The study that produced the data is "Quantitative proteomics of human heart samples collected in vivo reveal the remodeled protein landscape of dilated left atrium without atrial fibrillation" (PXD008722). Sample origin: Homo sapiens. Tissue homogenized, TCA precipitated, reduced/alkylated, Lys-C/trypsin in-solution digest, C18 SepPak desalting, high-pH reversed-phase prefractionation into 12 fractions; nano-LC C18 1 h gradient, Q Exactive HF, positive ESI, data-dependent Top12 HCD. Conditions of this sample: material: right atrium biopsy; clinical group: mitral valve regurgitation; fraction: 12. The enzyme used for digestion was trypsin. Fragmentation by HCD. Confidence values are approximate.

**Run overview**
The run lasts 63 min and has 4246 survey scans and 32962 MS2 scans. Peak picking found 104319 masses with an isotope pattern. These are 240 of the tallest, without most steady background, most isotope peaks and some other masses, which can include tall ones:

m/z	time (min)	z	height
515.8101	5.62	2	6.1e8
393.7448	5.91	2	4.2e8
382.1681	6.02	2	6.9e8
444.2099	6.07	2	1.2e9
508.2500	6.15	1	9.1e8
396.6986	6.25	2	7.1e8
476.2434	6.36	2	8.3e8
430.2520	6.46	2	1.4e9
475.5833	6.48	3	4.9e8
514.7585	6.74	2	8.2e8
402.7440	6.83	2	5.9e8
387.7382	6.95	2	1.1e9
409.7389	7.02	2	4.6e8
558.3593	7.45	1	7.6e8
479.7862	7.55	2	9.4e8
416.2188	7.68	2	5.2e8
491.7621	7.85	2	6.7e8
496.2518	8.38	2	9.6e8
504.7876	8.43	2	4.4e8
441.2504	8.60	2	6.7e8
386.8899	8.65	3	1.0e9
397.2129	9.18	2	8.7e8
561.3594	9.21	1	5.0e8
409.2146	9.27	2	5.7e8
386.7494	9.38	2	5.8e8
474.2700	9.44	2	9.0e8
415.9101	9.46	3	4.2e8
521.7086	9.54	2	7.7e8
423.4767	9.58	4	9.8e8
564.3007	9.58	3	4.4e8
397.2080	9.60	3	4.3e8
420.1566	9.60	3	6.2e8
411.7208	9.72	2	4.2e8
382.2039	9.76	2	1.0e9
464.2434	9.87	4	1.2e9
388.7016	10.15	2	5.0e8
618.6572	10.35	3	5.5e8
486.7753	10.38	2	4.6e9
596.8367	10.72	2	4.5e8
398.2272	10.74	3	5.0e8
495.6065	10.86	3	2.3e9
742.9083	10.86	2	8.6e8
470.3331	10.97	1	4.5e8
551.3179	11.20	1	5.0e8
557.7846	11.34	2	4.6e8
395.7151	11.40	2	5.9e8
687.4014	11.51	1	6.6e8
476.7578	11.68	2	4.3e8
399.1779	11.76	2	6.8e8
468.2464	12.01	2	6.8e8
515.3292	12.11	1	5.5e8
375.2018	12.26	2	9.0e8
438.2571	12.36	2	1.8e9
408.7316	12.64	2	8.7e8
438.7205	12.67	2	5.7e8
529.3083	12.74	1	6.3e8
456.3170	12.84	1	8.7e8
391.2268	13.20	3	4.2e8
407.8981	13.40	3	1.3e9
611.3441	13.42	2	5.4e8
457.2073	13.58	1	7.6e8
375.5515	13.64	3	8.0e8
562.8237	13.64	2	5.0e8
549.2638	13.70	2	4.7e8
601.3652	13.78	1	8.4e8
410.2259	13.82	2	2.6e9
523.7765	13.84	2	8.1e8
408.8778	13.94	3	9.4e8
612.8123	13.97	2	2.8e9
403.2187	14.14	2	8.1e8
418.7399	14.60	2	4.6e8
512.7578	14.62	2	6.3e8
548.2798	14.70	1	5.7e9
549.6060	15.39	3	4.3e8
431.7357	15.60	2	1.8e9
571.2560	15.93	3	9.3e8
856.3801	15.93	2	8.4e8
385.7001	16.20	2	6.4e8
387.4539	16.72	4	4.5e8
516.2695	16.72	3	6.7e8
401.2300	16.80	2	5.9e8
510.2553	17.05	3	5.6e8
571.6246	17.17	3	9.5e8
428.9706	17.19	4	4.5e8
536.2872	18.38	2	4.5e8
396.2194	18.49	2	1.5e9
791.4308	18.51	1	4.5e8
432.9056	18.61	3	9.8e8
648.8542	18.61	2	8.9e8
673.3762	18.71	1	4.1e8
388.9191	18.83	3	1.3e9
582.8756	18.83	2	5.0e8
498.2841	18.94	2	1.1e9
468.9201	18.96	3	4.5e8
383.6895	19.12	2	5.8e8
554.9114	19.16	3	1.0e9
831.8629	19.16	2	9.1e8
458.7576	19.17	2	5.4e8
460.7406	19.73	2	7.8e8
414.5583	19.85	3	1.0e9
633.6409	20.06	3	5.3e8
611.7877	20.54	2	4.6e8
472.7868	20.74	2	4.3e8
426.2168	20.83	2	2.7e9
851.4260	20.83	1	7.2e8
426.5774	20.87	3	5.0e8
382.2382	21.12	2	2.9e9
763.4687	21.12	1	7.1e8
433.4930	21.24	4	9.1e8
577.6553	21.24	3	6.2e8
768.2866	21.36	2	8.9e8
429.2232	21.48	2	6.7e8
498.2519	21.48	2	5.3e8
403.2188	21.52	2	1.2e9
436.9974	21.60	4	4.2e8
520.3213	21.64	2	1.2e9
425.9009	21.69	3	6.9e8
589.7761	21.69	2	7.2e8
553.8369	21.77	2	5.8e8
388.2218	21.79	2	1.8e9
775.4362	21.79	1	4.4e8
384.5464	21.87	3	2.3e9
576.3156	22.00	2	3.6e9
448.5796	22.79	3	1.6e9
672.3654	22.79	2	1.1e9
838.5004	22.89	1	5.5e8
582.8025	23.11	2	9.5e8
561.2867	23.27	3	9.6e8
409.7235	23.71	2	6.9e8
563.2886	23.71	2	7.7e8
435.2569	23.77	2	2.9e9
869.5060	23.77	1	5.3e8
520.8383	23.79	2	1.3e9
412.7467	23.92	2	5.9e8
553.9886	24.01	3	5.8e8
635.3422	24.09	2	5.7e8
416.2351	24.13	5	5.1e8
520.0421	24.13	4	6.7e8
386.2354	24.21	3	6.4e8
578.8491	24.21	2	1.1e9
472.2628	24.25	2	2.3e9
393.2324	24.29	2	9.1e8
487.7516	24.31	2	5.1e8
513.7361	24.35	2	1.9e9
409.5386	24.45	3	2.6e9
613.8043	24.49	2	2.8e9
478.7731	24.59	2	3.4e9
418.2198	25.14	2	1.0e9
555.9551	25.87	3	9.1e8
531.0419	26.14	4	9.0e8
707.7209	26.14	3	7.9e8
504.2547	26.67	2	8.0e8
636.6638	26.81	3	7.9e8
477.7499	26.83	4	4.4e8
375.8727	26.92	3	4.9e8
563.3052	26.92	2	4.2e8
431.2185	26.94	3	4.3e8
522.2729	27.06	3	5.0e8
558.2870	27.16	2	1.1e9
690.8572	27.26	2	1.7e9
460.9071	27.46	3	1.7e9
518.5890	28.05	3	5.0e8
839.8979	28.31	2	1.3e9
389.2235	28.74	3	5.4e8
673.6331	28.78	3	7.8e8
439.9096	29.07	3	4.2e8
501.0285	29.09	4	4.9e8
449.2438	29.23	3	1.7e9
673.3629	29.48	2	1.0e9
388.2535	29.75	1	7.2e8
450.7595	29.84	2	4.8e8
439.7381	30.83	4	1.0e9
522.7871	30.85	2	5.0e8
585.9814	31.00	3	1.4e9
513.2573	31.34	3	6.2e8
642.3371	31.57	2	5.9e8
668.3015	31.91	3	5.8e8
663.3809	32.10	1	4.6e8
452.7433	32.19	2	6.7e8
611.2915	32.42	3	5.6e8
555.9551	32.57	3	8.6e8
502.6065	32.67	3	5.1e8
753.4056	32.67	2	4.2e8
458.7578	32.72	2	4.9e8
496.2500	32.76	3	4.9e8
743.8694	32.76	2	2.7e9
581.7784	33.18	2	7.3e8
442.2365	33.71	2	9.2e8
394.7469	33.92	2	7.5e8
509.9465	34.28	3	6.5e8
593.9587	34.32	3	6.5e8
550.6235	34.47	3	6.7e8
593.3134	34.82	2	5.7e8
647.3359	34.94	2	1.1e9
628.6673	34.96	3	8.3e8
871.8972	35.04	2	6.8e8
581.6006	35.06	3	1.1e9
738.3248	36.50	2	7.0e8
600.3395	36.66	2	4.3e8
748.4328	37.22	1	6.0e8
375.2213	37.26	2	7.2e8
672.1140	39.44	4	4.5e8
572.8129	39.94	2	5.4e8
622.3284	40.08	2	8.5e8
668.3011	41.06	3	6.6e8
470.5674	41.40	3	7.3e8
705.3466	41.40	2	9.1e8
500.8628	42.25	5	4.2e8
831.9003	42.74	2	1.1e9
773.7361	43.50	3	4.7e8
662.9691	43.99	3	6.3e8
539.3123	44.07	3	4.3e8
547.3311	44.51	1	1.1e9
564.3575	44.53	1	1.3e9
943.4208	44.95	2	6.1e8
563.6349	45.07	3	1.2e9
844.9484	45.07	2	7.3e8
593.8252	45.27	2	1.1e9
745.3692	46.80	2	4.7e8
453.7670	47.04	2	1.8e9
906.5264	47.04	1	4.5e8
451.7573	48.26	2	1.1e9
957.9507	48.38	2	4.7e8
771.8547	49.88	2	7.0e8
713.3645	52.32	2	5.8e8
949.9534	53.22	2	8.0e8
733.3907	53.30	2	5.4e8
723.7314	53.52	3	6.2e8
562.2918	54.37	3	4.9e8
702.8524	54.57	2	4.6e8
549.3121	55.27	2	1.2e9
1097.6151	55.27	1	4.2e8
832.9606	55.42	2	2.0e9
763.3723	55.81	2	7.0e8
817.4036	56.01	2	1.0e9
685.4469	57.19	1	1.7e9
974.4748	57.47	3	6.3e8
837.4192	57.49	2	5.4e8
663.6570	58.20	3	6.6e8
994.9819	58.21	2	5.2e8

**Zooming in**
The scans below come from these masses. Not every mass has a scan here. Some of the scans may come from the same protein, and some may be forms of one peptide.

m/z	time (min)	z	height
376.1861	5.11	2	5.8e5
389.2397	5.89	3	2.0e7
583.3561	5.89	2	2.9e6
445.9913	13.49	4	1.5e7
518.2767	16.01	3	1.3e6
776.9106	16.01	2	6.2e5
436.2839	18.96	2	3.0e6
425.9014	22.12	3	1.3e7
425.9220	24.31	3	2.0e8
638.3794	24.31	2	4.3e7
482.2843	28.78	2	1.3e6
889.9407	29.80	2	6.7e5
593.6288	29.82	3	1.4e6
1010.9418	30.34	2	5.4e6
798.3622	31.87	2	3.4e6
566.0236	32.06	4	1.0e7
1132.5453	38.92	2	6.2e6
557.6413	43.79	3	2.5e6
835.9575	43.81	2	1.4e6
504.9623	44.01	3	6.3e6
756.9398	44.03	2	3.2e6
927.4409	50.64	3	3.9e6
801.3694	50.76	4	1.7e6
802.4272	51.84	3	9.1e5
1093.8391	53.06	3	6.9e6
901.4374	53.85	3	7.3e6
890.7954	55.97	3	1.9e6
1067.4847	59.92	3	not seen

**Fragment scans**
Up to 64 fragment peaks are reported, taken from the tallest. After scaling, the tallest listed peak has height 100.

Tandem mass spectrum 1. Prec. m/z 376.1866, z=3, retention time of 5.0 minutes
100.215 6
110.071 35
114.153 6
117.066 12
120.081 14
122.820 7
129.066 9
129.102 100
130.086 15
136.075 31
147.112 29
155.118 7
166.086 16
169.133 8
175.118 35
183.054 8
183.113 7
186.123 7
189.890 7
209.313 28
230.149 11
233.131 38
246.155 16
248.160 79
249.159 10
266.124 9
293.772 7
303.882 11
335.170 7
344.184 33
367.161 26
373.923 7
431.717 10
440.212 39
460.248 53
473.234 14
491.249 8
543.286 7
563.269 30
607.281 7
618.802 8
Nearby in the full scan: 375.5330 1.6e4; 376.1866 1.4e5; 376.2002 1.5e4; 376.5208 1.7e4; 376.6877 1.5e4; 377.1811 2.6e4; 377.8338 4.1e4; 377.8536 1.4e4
Rank 1: not identified

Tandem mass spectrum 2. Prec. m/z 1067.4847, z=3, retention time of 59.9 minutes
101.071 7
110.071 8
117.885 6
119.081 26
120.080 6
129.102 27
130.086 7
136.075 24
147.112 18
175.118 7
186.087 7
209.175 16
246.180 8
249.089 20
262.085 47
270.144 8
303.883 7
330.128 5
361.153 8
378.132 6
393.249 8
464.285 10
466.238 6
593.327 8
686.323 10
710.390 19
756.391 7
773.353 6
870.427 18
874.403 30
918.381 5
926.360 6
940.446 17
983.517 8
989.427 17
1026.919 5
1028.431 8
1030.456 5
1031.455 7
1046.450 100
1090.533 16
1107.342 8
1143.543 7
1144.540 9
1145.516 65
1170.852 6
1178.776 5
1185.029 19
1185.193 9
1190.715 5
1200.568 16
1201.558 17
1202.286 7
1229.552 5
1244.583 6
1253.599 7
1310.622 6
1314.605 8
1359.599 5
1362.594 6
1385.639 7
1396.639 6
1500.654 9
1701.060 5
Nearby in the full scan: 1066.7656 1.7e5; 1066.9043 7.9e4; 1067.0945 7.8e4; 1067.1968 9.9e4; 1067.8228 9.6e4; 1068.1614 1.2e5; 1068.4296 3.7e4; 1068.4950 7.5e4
Rank 1: AIKQVYEEEYGSSLEDDVVGDTSGYYQR (prob. 99%)
Fragment assignments:
101.071: Q immonium
136.075: Y immonium
175.118: y1
330.128: internal DDV
466.238: y3
686.323: y5
773.353: y6
874.403: y7
989.427: y8
1028.431: y9-H2O
1046.450: y9
1090.533: b9
1145.516: y10
1244.583: y11
1253.599: b10
1310.622: b11
1359.599: y12

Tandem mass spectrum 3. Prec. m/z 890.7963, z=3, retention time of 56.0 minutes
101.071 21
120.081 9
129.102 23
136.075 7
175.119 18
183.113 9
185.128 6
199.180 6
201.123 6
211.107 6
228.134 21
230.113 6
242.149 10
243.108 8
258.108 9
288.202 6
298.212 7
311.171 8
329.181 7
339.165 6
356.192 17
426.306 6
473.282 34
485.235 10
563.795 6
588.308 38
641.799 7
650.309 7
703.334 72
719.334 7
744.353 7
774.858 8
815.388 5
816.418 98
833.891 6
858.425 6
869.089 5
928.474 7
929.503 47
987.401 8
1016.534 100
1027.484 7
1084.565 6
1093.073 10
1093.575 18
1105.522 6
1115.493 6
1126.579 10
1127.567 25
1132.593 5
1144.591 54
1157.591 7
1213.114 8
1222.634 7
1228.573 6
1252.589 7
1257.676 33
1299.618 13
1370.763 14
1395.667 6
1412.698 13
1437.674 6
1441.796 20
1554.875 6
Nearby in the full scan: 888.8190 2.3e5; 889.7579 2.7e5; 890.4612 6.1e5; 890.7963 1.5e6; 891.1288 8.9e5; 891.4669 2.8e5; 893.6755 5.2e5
Rank 1: LNQEGSDNEKIALLQSLLDDANLR selected as M+1 (prob. 99%)
Fragment assignments:
101.071: Q immonium
175.119: y1
183.113: internal SL-H2O
185.128: internal IA
201.123: internal SL
211.107: b2-NH3
228.134: b2
230.113: internal QE-CO
242.149: internal LQ
243.108: internal NQ
258.108: internal QE
288.202: y2
298.212: internal IAL
311.171: internal LQS-H2O
329.181: internal LQS
339.165: b3-NH3
356.192: b3
426.306: internal KIAL
473.282: y4
485.235: b4
563.795: y10-H2O++
588.308: y5
641.799: b12-NH3++
650.309: b12++
703.334: y6
816.418: y7
929.503: y8
987.401: b9
1016.534: y9
1084.565: y20-NH3++
1093.073: y20++
1093.575: y20++ isotope
1115.493: b10
1126.579: y10-H2O
1127.567: y10-NH3
1144.591: y10
1157.591: y21++
1213.114: y22-NH3++
1228.573: b11
1257.676: y11
1299.618: b12
1370.763: y12
1395.667: b13-NH3
1412.698: b13
1441.796: y13
1554.875: y14

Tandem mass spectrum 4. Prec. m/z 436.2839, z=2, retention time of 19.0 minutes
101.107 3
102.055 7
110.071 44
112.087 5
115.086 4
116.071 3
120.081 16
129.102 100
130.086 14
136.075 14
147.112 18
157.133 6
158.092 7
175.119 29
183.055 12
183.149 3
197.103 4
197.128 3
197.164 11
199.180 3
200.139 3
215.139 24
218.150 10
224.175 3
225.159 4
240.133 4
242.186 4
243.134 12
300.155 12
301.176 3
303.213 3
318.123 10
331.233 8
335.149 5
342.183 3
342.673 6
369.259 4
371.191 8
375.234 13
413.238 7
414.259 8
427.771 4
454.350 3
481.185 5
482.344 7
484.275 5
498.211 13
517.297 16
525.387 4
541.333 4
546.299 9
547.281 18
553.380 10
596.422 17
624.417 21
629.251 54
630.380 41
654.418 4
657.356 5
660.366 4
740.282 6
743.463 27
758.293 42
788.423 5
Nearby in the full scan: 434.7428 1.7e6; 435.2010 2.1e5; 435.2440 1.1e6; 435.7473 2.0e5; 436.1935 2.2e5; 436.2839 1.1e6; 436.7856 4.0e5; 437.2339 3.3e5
Rank 1: KIGIEALK (prob. 60%) / KIGIELAK (prob. 30%)
Fragment assignments (first sequence):
101.107: a1
102.055: E immonium
129.102: y1-H2O
130.086: y1-NH3
147.112: y1
224.175: b2-H2O
225.159: b2-NH3
242.186: b2
331.233: y3
427.771: precursor-NH3++
541.333: b5
630.380: y6
743.463: y7

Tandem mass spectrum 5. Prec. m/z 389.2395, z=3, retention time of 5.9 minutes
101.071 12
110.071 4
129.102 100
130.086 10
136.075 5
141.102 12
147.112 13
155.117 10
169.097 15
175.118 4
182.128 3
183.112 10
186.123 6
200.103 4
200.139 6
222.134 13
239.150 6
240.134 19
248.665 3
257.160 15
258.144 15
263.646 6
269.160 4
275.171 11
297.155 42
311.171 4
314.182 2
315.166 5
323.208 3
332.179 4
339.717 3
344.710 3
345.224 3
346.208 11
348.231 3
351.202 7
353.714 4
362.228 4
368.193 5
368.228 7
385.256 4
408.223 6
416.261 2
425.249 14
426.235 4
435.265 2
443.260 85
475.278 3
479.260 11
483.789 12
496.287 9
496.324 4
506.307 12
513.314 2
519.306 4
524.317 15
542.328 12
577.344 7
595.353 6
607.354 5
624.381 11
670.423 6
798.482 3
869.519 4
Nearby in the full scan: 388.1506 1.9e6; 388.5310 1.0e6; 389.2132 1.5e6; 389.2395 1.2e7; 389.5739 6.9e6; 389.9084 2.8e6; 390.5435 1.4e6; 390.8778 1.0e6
Rank 1: KAPAQKVPAQK (prob. 99%)
Fragment assignments:
101.071: Q immonium
129.102: y1-H2O
130.086: y1-NH3
141.102: internal AP-CO
147.112: y1
169.097: internal AP
182.128: b2-H2O
183.112: b2-NH3
200.103: internal AQ
200.139: b2
222.134: y4++
240.134: b5-NH3++
257.160: y2-H2O
258.144: y2-NH3
275.171: y2
297.155: internal PAQ
346.208: y3
351.202: b4-NH3
353.714: b7-NH3++
362.228: b7++
368.193: internal APAQ
368.228: b4
425.249: y4-H2O
426.235: y4-NH3
435.265: y8++
443.260: y4
475.278: y9-NH3++
479.260: b5-NH3
483.789: y9++
496.287: b5
519.306: y10++
524.317: internal PAQKV
542.328: y5
607.354: b6-NH3
624.381: b6
670.423: y6
798.482: y7
869.519: y8

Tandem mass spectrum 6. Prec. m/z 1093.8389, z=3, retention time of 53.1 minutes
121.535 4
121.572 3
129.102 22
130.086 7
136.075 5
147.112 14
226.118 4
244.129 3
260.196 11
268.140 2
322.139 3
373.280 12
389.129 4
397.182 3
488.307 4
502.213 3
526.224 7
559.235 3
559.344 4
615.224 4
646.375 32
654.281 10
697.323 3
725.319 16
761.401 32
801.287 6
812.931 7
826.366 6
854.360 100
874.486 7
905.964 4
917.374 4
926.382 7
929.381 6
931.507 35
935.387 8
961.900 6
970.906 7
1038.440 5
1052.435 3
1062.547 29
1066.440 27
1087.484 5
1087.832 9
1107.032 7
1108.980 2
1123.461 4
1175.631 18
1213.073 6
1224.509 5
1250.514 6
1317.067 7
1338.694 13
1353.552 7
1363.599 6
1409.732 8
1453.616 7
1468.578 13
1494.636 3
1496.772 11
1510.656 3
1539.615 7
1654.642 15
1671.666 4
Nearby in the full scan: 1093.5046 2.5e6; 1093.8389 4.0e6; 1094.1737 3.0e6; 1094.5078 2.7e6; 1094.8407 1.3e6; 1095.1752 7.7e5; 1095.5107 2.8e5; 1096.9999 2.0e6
Rank 1: (-17.03)-QREEQAEPDGTEVADKAGYLM(+15.99)GLNSAEMLK (prob. 75%) / (-17.03)-QREEQAEPDGTEVADKAGYLMGLNSAEM(+15.99)LK (prob. 15%)
Fragment assignments (first sequence):
129.102: y1-H2O
130.086: y1-NH3
136.075: Y immonium
147.112: y1
260.196: y2
268.140: b2
397.182: b3
526.224: b4
654.281: b5
697.323: a6
725.319: b6
826.366: a7
854.360: b7
1038.440: a9
1066.440: b9
1087.832: precursor-H2O+++
1123.461: b10
1224.509: b11
1353.552: b12
1510.656: b28++

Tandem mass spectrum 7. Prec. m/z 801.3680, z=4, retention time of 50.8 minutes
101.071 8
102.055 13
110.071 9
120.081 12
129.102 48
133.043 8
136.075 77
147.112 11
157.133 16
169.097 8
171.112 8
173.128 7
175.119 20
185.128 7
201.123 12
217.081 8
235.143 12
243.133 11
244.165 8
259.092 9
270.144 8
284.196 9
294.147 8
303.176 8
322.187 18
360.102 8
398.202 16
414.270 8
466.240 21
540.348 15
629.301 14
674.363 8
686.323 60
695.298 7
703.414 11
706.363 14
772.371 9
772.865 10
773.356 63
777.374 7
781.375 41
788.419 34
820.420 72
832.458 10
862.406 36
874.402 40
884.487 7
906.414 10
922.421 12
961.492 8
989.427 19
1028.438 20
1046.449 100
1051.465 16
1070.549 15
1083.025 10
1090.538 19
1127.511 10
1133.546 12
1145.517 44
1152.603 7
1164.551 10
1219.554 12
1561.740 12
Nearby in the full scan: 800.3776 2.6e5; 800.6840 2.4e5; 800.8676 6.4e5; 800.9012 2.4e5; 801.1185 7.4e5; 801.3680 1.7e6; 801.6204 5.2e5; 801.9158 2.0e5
Rank 1: AIKQVYEEEYGSSLEDDVVGDTSGYYQR selected as M+2 (prob. 99%)
Fragment assignments:
101.071: Q immonium
102.055: E immonium
136.075: Y immonium
157.133: a2
173.128: internal SL-CO
175.119: y1
185.128: b2
201.123: internal SL
217.081: internal DT
243.133: internal LE
259.092: internal EE
303.176: y2
360.102: internal EDD
466.240: y3
540.348: b5
629.301: y4
686.323: y5
703.414: b6
773.356: y6
832.458: b7
874.402: y7
961.492: b8
989.427: y8
1028.438: y9-H2O
1046.449: y9
1090.538: b9
1127.511: y10-H2O
1145.517: y10

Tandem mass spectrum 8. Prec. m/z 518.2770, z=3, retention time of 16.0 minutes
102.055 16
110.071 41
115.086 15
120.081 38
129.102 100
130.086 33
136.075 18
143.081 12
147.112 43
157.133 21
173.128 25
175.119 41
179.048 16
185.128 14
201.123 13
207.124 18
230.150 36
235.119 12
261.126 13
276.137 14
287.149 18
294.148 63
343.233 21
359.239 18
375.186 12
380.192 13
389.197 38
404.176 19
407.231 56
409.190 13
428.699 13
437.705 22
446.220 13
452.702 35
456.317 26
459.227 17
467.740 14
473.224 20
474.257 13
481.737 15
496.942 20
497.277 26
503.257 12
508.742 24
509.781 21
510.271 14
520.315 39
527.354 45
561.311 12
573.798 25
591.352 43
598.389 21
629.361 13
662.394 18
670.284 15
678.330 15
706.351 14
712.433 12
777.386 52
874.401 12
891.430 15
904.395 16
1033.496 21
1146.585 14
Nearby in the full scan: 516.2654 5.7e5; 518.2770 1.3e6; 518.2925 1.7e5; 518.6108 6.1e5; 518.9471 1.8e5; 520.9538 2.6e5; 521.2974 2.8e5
Rank 1: FRKETDNAAIIM(+15.99)K (prob. 99%)
Fragment assignments:
102.055: E immonium
115.086: internal AA-CO
120.081: F immonium
129.102: y1-H2O
130.086: y1-NH3
143.081: internal AA
147.112: y1
157.133: internal AI-CO
185.128: internal AI
230.150: y2-CH4SO
261.126: internal IM(+15.99)
276.137: y2-H2O
287.149: b2-NH3
294.148: y2
343.233: y3-CH4SO
380.192: b6-H2O++
389.197: b6++
407.231: y3
437.705: b7-NH3++
446.220: b7++
456.317: y4-CH4SO
473.224: b8-NH3++
481.737: b8++
496.942: precursor-CH4SO+++
497.277: precursor-CH4SO+++ isotope
508.742: b9-NH3++
520.315: y4
527.354: y5-CH4SO
561.311: b4
573.798: b10++
591.352: y5
598.389: y6-CH4SO
662.394: y6
712.433: y7-CH4SO
777.386: b6
874.401: b7-NH3
891.430: b7
1033.496: b9
1146.585: b10

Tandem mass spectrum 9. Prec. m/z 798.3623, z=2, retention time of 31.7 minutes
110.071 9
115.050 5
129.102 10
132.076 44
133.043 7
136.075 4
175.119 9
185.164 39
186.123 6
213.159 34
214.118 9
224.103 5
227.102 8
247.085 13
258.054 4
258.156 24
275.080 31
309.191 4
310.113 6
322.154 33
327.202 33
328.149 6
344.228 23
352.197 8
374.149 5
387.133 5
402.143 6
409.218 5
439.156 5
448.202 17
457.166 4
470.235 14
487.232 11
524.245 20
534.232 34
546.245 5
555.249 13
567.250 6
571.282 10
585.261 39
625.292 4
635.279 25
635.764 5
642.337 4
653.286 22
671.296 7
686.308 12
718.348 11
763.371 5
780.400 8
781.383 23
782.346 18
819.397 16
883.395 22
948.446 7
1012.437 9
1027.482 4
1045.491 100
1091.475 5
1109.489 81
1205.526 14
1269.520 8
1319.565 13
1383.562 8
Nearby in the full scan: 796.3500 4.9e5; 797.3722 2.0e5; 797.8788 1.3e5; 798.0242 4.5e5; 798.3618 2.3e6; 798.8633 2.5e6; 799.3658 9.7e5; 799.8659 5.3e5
Rank 1: LVNC(+57.02)PETFTPDM(+15.99)R (prob. 99%)
Fragment assignments:
133.043: C(cam) immonium
175.119: y1
185.164: a2
213.159: b2
258.156: y2-CH4SO
309.191: b3-H2O
322.154: y2
327.202: b3
328.149: internal PET
374.149: internal VNC(+57.02)
387.133: internal C(+57.02)PE
470.235: y4-CH4SO
487.232: b4
534.232: y4
546.245: y9-H2O++
555.249: y9++
571.282: y5-CH4SO
635.279: y5
718.348: y6-CH4SO
782.346: y6
819.397: y7-CH4SO
883.395: y7
1012.437: y8
1045.491: y9-CH4SO
1091.475: y9-H2O
1109.489: y9
1205.526: y10-CH4SO
1269.520: y10
1319.565: y11-CH4SO
1383.562: y11

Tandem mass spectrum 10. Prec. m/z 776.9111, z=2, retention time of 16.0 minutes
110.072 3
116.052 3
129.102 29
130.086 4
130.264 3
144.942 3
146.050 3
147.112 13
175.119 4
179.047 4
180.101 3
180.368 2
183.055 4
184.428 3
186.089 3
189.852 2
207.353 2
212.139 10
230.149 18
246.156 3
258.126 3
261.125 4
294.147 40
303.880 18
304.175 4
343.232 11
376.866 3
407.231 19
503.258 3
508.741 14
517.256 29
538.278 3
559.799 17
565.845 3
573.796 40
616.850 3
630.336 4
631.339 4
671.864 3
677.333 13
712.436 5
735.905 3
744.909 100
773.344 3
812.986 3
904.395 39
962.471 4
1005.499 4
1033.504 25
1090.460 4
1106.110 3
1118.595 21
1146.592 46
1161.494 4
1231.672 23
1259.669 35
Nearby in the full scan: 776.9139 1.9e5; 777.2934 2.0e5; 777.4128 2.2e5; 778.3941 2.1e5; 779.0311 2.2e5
The same neutral mass as scan 8, at another charge and at about the same time. Shared peaks include scan 8's b9, b10, b10++, y1, y2 and y3.
Rank 1: FRKETDNAAIIM(+15.99)K (prob. 95%)
Fragment assignments:
129.102: y1-H2O
130.086: y1-NH3
147.112: y1
230.149: y2-CH4SO
261.125: internal IM(+15.99)
294.147: y2
304.175: b2
343.232: y3-CH4SO
407.231: y3
508.741: b9-NH3++
517.256: b9++
573.796: b10++
630.336: b11++
712.436: y7-CH4SO
744.909: precursor-CH4SO++
962.471: b8
1033.504: b9
1118.595: a10
1146.592: b10
1231.672: a11
1259.669: b11

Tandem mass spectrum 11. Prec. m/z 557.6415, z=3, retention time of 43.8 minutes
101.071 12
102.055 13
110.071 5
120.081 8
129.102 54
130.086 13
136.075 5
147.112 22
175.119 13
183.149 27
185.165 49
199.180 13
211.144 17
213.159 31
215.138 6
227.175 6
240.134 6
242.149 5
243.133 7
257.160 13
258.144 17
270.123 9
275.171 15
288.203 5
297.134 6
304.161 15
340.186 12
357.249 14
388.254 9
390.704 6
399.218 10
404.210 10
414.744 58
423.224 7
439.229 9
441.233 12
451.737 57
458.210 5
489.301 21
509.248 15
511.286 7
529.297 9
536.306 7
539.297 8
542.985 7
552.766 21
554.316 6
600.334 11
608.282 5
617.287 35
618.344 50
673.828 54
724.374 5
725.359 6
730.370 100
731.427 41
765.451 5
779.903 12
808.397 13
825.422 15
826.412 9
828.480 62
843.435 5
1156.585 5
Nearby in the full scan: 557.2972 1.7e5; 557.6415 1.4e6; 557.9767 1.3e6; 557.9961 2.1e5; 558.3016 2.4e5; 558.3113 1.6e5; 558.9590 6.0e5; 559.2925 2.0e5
Rank 1: QWKIEGTPLETIQK (prob. 99%)
Fragment assignments:
101.071: a1
102.055: E immonium
129.102: y1-H2O
130.086: y1-NH3
147.112: y1
257.160: y2-H2O
258.144: y2-NH3
275.171: y2
297.134: b2-H2O
340.186: internal PLE
388.254: y3
414.744: y7++
441.233: internal TPLE
489.301: y4
539.297: b4-NH3
554.316: internal PLETI
600.334: y5-H2O
618.344: y5
724.374: b6-H2O
725.359: b6-NH3
731.427: y6
825.422: b7-H2O
826.412: b7-NH3
828.480: y7
843.435: b7

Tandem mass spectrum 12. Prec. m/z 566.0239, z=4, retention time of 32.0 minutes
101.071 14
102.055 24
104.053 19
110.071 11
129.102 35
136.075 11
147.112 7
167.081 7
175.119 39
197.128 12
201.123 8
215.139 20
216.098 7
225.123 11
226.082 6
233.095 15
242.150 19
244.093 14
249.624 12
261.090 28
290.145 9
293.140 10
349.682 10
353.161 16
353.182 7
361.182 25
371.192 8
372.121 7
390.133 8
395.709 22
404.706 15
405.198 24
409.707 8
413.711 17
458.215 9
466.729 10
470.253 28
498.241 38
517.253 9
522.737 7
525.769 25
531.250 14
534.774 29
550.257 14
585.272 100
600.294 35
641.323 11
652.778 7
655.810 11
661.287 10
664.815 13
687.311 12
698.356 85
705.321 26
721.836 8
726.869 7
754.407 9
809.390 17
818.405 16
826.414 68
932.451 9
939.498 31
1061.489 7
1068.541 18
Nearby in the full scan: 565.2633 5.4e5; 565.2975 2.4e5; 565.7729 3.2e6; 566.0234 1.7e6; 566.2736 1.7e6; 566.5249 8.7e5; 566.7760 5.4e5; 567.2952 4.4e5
Rank 1: unknown

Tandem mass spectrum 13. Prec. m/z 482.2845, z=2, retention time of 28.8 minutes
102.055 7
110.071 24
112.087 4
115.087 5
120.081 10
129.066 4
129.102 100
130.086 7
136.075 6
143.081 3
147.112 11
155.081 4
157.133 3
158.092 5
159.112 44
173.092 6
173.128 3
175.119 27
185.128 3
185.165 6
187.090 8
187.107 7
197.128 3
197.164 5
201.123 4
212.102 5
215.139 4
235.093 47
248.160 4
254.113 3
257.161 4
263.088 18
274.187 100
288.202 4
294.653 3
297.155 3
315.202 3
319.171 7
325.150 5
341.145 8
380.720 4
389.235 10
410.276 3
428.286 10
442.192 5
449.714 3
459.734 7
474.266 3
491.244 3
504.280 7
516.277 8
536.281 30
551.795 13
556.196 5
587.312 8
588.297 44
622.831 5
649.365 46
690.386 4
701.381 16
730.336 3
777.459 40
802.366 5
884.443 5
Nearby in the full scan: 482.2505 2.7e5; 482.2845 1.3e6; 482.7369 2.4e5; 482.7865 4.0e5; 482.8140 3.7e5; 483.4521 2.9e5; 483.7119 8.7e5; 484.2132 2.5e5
Rank 1: SVKIFDVR (prob. 99%)
Fragment assignments:
112.087: R-NH3 immonium
120.081: F immonium
158.092: y1-NH3
159.112: a2
175.119: y1
187.107: b2
257.161: y2-NH3
274.187: y2
315.202: b3
380.720: y6-NH3++
389.235: y6++
410.276: b4-H2O
428.286: b4
504.280: internal KIFD
536.281: y4
649.365: y5
690.386: b6
777.459: y6

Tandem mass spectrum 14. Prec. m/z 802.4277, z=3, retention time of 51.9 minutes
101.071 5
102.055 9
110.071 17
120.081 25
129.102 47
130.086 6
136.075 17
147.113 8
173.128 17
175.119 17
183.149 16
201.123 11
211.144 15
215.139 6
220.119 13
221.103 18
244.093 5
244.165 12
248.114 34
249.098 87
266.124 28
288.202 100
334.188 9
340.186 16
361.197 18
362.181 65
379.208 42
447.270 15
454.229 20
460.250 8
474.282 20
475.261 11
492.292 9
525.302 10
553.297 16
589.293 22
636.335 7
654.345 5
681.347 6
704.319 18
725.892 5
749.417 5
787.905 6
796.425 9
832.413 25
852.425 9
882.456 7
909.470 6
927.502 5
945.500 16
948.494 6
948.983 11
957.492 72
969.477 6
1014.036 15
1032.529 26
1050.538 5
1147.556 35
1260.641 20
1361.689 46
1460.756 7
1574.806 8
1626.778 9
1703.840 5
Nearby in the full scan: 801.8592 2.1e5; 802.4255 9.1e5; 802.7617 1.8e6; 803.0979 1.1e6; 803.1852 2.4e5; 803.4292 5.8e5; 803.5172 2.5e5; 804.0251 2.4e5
Rank 1: QHIIPLENVTIDSIKDEGDLR (prob. 99%)
Fragment assignments:
101.071: a1
102.055: E immonium
110.071: H immonium
173.128: internal VT-CO
175.119: y1
183.149: internal IP-CO
201.123: internal VT
211.144: internal IP
215.139: internal TI
244.093: internal EN
248.114: b2-H2O
249.098: b2-NH3
266.124: b2
288.202: y2
340.186: internal PLE
361.197: b3-H2O
362.181: b3-NH3
379.208: b3
454.229: internal PLEN
460.250: y4
474.282: b4-H2O
475.261: b4-NH3
492.292: b4
553.297: internal PLENV
589.293: y5
654.345: internal PLENVT
681.347: y12++
704.319: y6
787.905: y14++
796.425: precursor-H2O+++
832.413: y7
852.425: y15++
927.502: b8-H2O
948.494: y17-H2O++
948.983: y17-NH3++
957.492: y17++
1014.036: y18++
1032.529: y9
1050.538: b19-H2O++
1147.556: y10
1260.641: y11
1361.689: y12
1574.806: y14
1703.840: y15

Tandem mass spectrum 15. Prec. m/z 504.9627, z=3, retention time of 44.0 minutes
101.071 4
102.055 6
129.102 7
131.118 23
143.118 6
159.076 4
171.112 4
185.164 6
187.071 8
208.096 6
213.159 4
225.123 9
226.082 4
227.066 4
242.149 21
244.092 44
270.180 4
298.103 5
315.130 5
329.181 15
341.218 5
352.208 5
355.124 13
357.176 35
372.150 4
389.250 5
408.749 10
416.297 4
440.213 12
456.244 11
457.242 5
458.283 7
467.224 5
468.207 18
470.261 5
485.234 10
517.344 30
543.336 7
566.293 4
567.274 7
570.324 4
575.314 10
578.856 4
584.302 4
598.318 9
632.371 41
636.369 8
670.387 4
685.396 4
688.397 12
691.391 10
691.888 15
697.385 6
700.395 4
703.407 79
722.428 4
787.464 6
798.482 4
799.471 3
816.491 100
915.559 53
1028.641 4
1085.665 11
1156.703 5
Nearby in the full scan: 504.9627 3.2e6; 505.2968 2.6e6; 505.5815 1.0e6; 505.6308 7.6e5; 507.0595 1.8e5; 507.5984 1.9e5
Rank 1: IQDAGLVLADTLRK (prob. 99%)
Fragment assignments:
101.071: Q immonium
129.102: y1-H2O
143.118: internal GL-CO
159.076: internal DA-CO
171.112: internal GL
185.164: internal LV-CO
187.071: internal DA
213.159: internal LV
225.123: b2-NH3
242.149: b2
244.092: internal QD
270.180: internal GLV
315.130: internal QDA
329.181: a3
341.218: internal AGLV
352.208: y6++
357.176: b3
372.150: internal QDAG
408.749: y7++
416.297: y3
457.242: a5
458.283: y8++
467.224: b5-H2O
468.207: b5-NH3
485.234: b5
517.344: y4
543.336: y10++
570.324: a6
578.856: y11++
598.318: b6
632.371: y5
636.369: y12++
685.396: y6-H2O
691.391: y13-H2O++
691.888: y13-NH3++
697.385: b7
700.395: y13++
703.407: y6
798.482: y7-H2O
799.471: y7-NH3
816.491: y7
915.559: y8
1028.641: y9
1085.665: y10
1156.703: y11

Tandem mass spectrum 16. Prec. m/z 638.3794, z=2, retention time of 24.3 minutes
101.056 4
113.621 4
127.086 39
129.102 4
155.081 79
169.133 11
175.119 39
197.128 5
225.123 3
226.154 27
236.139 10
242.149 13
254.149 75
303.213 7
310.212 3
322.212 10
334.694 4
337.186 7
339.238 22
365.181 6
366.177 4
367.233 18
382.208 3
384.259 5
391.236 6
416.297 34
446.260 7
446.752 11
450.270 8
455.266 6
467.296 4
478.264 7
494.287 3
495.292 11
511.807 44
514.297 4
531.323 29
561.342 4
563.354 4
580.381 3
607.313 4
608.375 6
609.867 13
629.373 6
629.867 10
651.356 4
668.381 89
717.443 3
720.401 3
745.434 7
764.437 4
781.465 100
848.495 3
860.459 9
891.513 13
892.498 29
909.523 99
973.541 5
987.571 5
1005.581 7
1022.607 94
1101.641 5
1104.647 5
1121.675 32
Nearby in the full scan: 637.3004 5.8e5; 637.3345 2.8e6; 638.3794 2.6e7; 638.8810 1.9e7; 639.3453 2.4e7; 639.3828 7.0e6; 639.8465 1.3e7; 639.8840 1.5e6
Rank 1: GPVLQLHDLKR (prob. 99%)
Fragment assignments:
127.086: a2
155.081: b2
169.133: internal PV-CO
175.119: y1
197.128: internal PV
226.154: a3
236.139: b3-H2O
242.149: internal LQ
254.149: b3
303.213: y2
310.212: internal PVL
334.694: y5++
339.238: a4
366.177: internal LHD
367.233: b4
391.236: y6++
416.297: y3
446.260: y7-H2O++
446.752: y7-NH3++
455.266: y7++
467.296: a5
478.264: b5-NH3
495.292: b5
511.807: y8++
514.297: y4-NH3
531.323: y4
561.342: y9++
580.381: a6
608.375: b6
609.867: y10++
629.373: precursor-H2O++
629.867: precursor-NH3++
651.356: y5-NH3
668.381: y5
717.443: a7
745.434: b7
764.437: y6-NH3
781.465: y6
860.459: b8
891.513: y7-H2O
892.498: y7-NH3
909.523: y7
973.541: b9
1005.581: y8-NH3
1022.607: y8
1101.641: b10
1104.647: y9-NH3
1121.675: y9

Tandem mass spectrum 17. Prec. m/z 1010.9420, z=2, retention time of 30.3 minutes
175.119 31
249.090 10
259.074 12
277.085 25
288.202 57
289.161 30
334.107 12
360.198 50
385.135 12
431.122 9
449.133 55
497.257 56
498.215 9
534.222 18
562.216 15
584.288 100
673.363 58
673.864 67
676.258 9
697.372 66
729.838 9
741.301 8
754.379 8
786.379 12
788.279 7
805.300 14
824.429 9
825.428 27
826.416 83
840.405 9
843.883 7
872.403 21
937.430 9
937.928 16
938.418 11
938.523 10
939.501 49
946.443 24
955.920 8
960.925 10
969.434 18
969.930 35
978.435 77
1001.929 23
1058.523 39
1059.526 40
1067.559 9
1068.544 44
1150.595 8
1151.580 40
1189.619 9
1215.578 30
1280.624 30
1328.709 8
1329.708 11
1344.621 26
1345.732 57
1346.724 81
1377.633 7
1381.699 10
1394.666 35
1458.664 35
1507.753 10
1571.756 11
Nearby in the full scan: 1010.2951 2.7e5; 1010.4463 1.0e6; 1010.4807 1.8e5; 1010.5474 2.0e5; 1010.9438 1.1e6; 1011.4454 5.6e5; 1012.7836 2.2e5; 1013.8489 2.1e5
Rank 1: M(+15.99)EGDLNEM(+31.99)EIQLGHSNR (prob. 85%)
Fragment assignments:
175.119: y1
249.090: a2
259.074: b2-H2O
277.085: b2
289.161: y2
334.107: b3
385.135: b4-CH4SO
431.122: b4-H2O
449.133: b4
498.215: b5-CH4SO
534.222: a5
562.216: b5
676.258: b6
741.301: b7-CH4SO
788.279: b7-NH3
805.300: b7
1001.929: precursor-H2O++

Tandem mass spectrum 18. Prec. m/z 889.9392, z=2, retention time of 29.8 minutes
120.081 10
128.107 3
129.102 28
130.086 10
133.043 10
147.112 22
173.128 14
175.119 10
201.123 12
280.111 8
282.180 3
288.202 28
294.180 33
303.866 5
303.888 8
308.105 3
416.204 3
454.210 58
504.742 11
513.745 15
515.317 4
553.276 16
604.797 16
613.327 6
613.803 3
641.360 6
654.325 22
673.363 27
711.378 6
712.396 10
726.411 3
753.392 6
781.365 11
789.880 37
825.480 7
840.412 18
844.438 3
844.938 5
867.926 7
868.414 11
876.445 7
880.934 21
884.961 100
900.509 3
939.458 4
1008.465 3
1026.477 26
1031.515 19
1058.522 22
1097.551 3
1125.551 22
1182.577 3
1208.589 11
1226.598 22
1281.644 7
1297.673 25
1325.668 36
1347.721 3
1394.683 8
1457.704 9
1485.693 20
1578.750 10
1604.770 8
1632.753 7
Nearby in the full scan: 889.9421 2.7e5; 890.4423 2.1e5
Rank 1: VTPQREEGEVTVC(+57.02)FK (prob. 99%)
Fragment assignments:
120.081: F immonium
129.102: y1-H2O
130.086: y1-NH3
133.043: C(cam) immonium
147.112: y1
173.128: a2
201.123: b2
280.111: internal C(+57.02)F-CO
294.180: y2
308.105: internal C(+57.02)F
454.210: y3
504.742: b9-H2O++
513.745: b9++
553.276: y4
604.797: b11-H2O++
613.803: b11++
654.325: y5
711.378: b6
753.392: y6
781.365: y13-NH3++
789.880: y13++
840.412: b7
880.934: precursor-H2O++
939.458: y8
1008.465: b9-H2O
1026.477: b9
1097.551: a10
1125.551: b10
1208.589: b11-H2O
1226.598: b11
1297.673: a12
1325.668: b12
1457.704: a13
1485.693: b13
1578.750: y13
1604.770: a14
1632.753: b14

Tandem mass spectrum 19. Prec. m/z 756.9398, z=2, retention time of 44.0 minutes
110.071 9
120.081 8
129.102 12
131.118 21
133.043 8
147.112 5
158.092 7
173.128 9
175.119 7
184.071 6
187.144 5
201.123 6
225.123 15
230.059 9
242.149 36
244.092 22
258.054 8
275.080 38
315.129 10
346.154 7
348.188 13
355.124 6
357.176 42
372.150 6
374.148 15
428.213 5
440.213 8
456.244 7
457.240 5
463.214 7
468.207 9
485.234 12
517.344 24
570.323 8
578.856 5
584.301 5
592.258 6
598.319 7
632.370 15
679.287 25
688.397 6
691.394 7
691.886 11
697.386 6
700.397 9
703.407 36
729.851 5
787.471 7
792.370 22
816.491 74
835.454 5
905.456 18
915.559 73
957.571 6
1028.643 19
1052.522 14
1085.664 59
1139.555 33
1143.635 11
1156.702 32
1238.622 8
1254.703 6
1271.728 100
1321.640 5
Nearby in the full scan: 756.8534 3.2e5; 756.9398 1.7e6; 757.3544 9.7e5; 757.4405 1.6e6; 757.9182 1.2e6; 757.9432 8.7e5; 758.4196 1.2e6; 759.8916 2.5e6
Same neutral mass as scan 15, in a different charge state and at about the same time. The peaks in common include that scan's y6, y7, y8, y9, y10, y11, y11++ and y13++.
Rank 1: IQDAGLVLADTLRK (prob. 99%)
Fragment assignments:
129.102: y1-H2O
147.112: y1
225.123: b2-NH3
242.149: b2
244.092: internal QD
315.129: internal QDA
357.176: b3
372.150: internal QDAG
428.213: b4
457.240: a5
468.207: b5-NH3
485.234: b5
517.344: y4
570.323: a6
578.856: y11++
598.319: b6
632.370: y5
691.394: y13-H2O++
691.886: y13-NH3++
697.386: b7
700.397: y13++
703.407: y6
816.491: y7
915.559: y8
1028.643: y9
1085.664: y10
1156.702: y11
1254.703: y12-NH3
1271.728: y12
Likely co-fragmented peptide: C(+57.02)NVSFLLSEDGSGK, charge 2, m/z 756.85; its peaks: b2 275.080, y4 348.188, b3 374.148, y5 463.214, y6 592.258, y7 679.287, y8 792.370, y9 905.456, y10 1052.522, y11 1139.555, y12 1238.622

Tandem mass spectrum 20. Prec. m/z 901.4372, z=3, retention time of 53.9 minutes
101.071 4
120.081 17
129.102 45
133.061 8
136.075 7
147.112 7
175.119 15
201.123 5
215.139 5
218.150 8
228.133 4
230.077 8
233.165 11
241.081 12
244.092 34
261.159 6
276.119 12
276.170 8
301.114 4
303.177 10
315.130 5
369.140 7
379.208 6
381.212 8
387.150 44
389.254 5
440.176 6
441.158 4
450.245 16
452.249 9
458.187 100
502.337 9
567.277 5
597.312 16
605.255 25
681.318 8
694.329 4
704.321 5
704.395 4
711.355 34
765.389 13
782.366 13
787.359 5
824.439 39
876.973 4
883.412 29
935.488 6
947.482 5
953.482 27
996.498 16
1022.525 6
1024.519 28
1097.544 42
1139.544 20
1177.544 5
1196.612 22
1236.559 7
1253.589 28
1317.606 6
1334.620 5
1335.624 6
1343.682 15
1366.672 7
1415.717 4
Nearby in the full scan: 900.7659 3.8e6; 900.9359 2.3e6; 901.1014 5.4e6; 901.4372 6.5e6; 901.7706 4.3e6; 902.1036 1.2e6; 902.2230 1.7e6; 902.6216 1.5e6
Rank 1: IFKISDQDNDGTLNDAELNFFQR selected as M+2 (prob. 98%)
Fragment assignments:
101.071: Q immonium
120.081: F immonium
175.119: y1
233.165: a2
261.159: b2
301.114: internal NDA
303.177: y2
389.254: b3
450.245: y3
502.337: b4
597.312: y4
694.329: y5-NH3
704.395: b6
711.355: y5
824.439: y6
947.482: b8
953.482: y7
1024.519: y8
1139.544: y9
1236.559: y10-NH3
1253.589: y10
1334.620: b12
1335.624: b12 isotope
1366.672: y11

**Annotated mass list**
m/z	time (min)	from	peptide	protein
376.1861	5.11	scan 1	no label	-
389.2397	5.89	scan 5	KAPAQKVPAQK	RPL14
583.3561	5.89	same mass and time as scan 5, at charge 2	KAPAQKVPAQK	RPL14
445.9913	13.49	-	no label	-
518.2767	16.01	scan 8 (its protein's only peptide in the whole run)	FRKETDNAAIIM(+15.99)K	GMFG (rests on one peptide)
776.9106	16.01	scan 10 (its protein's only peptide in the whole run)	FRKETDNAAIIM(+15.99)K	GMFG (rests on one peptide)
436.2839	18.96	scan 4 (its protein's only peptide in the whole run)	KIGIEALK (uncertain)	TRIT1, if the peptide is right (rests on one peptide)
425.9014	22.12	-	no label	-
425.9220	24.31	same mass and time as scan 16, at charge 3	GPVLQLHDLKR	MCAM
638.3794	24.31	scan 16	GPVLQLHDLKR	MCAM
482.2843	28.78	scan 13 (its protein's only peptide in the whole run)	SVKIFDVR	SEC13 (rests on one peptide)
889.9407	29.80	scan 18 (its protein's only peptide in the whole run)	VTPQREEGEVTVC(+57.02)FK	DCTN4 (rests on one peptide)
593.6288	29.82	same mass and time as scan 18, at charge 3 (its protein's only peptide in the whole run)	VTPQREEGEVTVC(+57.02)FK	DCTN4 (rests on one peptide)
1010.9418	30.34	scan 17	M(+15.99)EGDLNEM(+31.99)EIQLGHSNR	MYH13
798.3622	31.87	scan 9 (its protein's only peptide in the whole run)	LVNC(+57.02)PETFTPDM(+15.99)R	PDPR (rests on one peptide)
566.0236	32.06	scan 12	no label	-
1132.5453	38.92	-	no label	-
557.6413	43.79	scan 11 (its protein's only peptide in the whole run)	QWKIEGTPLETIQK	NDUFB3 (rests on one peptide)
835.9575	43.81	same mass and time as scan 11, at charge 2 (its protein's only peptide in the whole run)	QWKIEGTPLETIQK	NDUFB3 (rests on one peptide)
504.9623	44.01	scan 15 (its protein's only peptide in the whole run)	IQDAGLVLADTLRK	ADHFE1 (rests on one peptide)
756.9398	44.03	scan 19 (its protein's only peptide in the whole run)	IQDAGLVLADTLRK	ADHFE1 (rests on one peptide)
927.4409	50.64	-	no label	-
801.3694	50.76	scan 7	AIKQVYEEEYGSSLEDDVVGDTSGYYQR selected as M+2	ANXA5
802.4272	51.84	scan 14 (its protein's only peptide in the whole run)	QHIIPLENVTIDSIKDEGDLR	PLEKHF2 (rests on one peptide)
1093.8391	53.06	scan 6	(-17.03)-QREEQAEPDGTEVADKAGYLM(+15.99)GLNSAEMLK (site uncertain)	MYH13
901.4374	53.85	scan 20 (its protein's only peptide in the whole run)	IFKISDQDNDGTLNDAELNFFQR selected as M+2	RHOT1 (rests on one peptide)
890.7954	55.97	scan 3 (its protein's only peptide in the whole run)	LNQEGSDNEKIALLQSLLDDANLR selected as M+1	HOOK3 (rests on one peptide)
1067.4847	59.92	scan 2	AIKQVYEEEYGSSLEDDVVGDTSGYYQR	ANXA5

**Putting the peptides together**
- Scans 6 and 17: 2 peptides of Myosin-13 (MYH13, Q9UKX3). These scans cover residues 370-399 and 1622-1638 of its 1938 residues.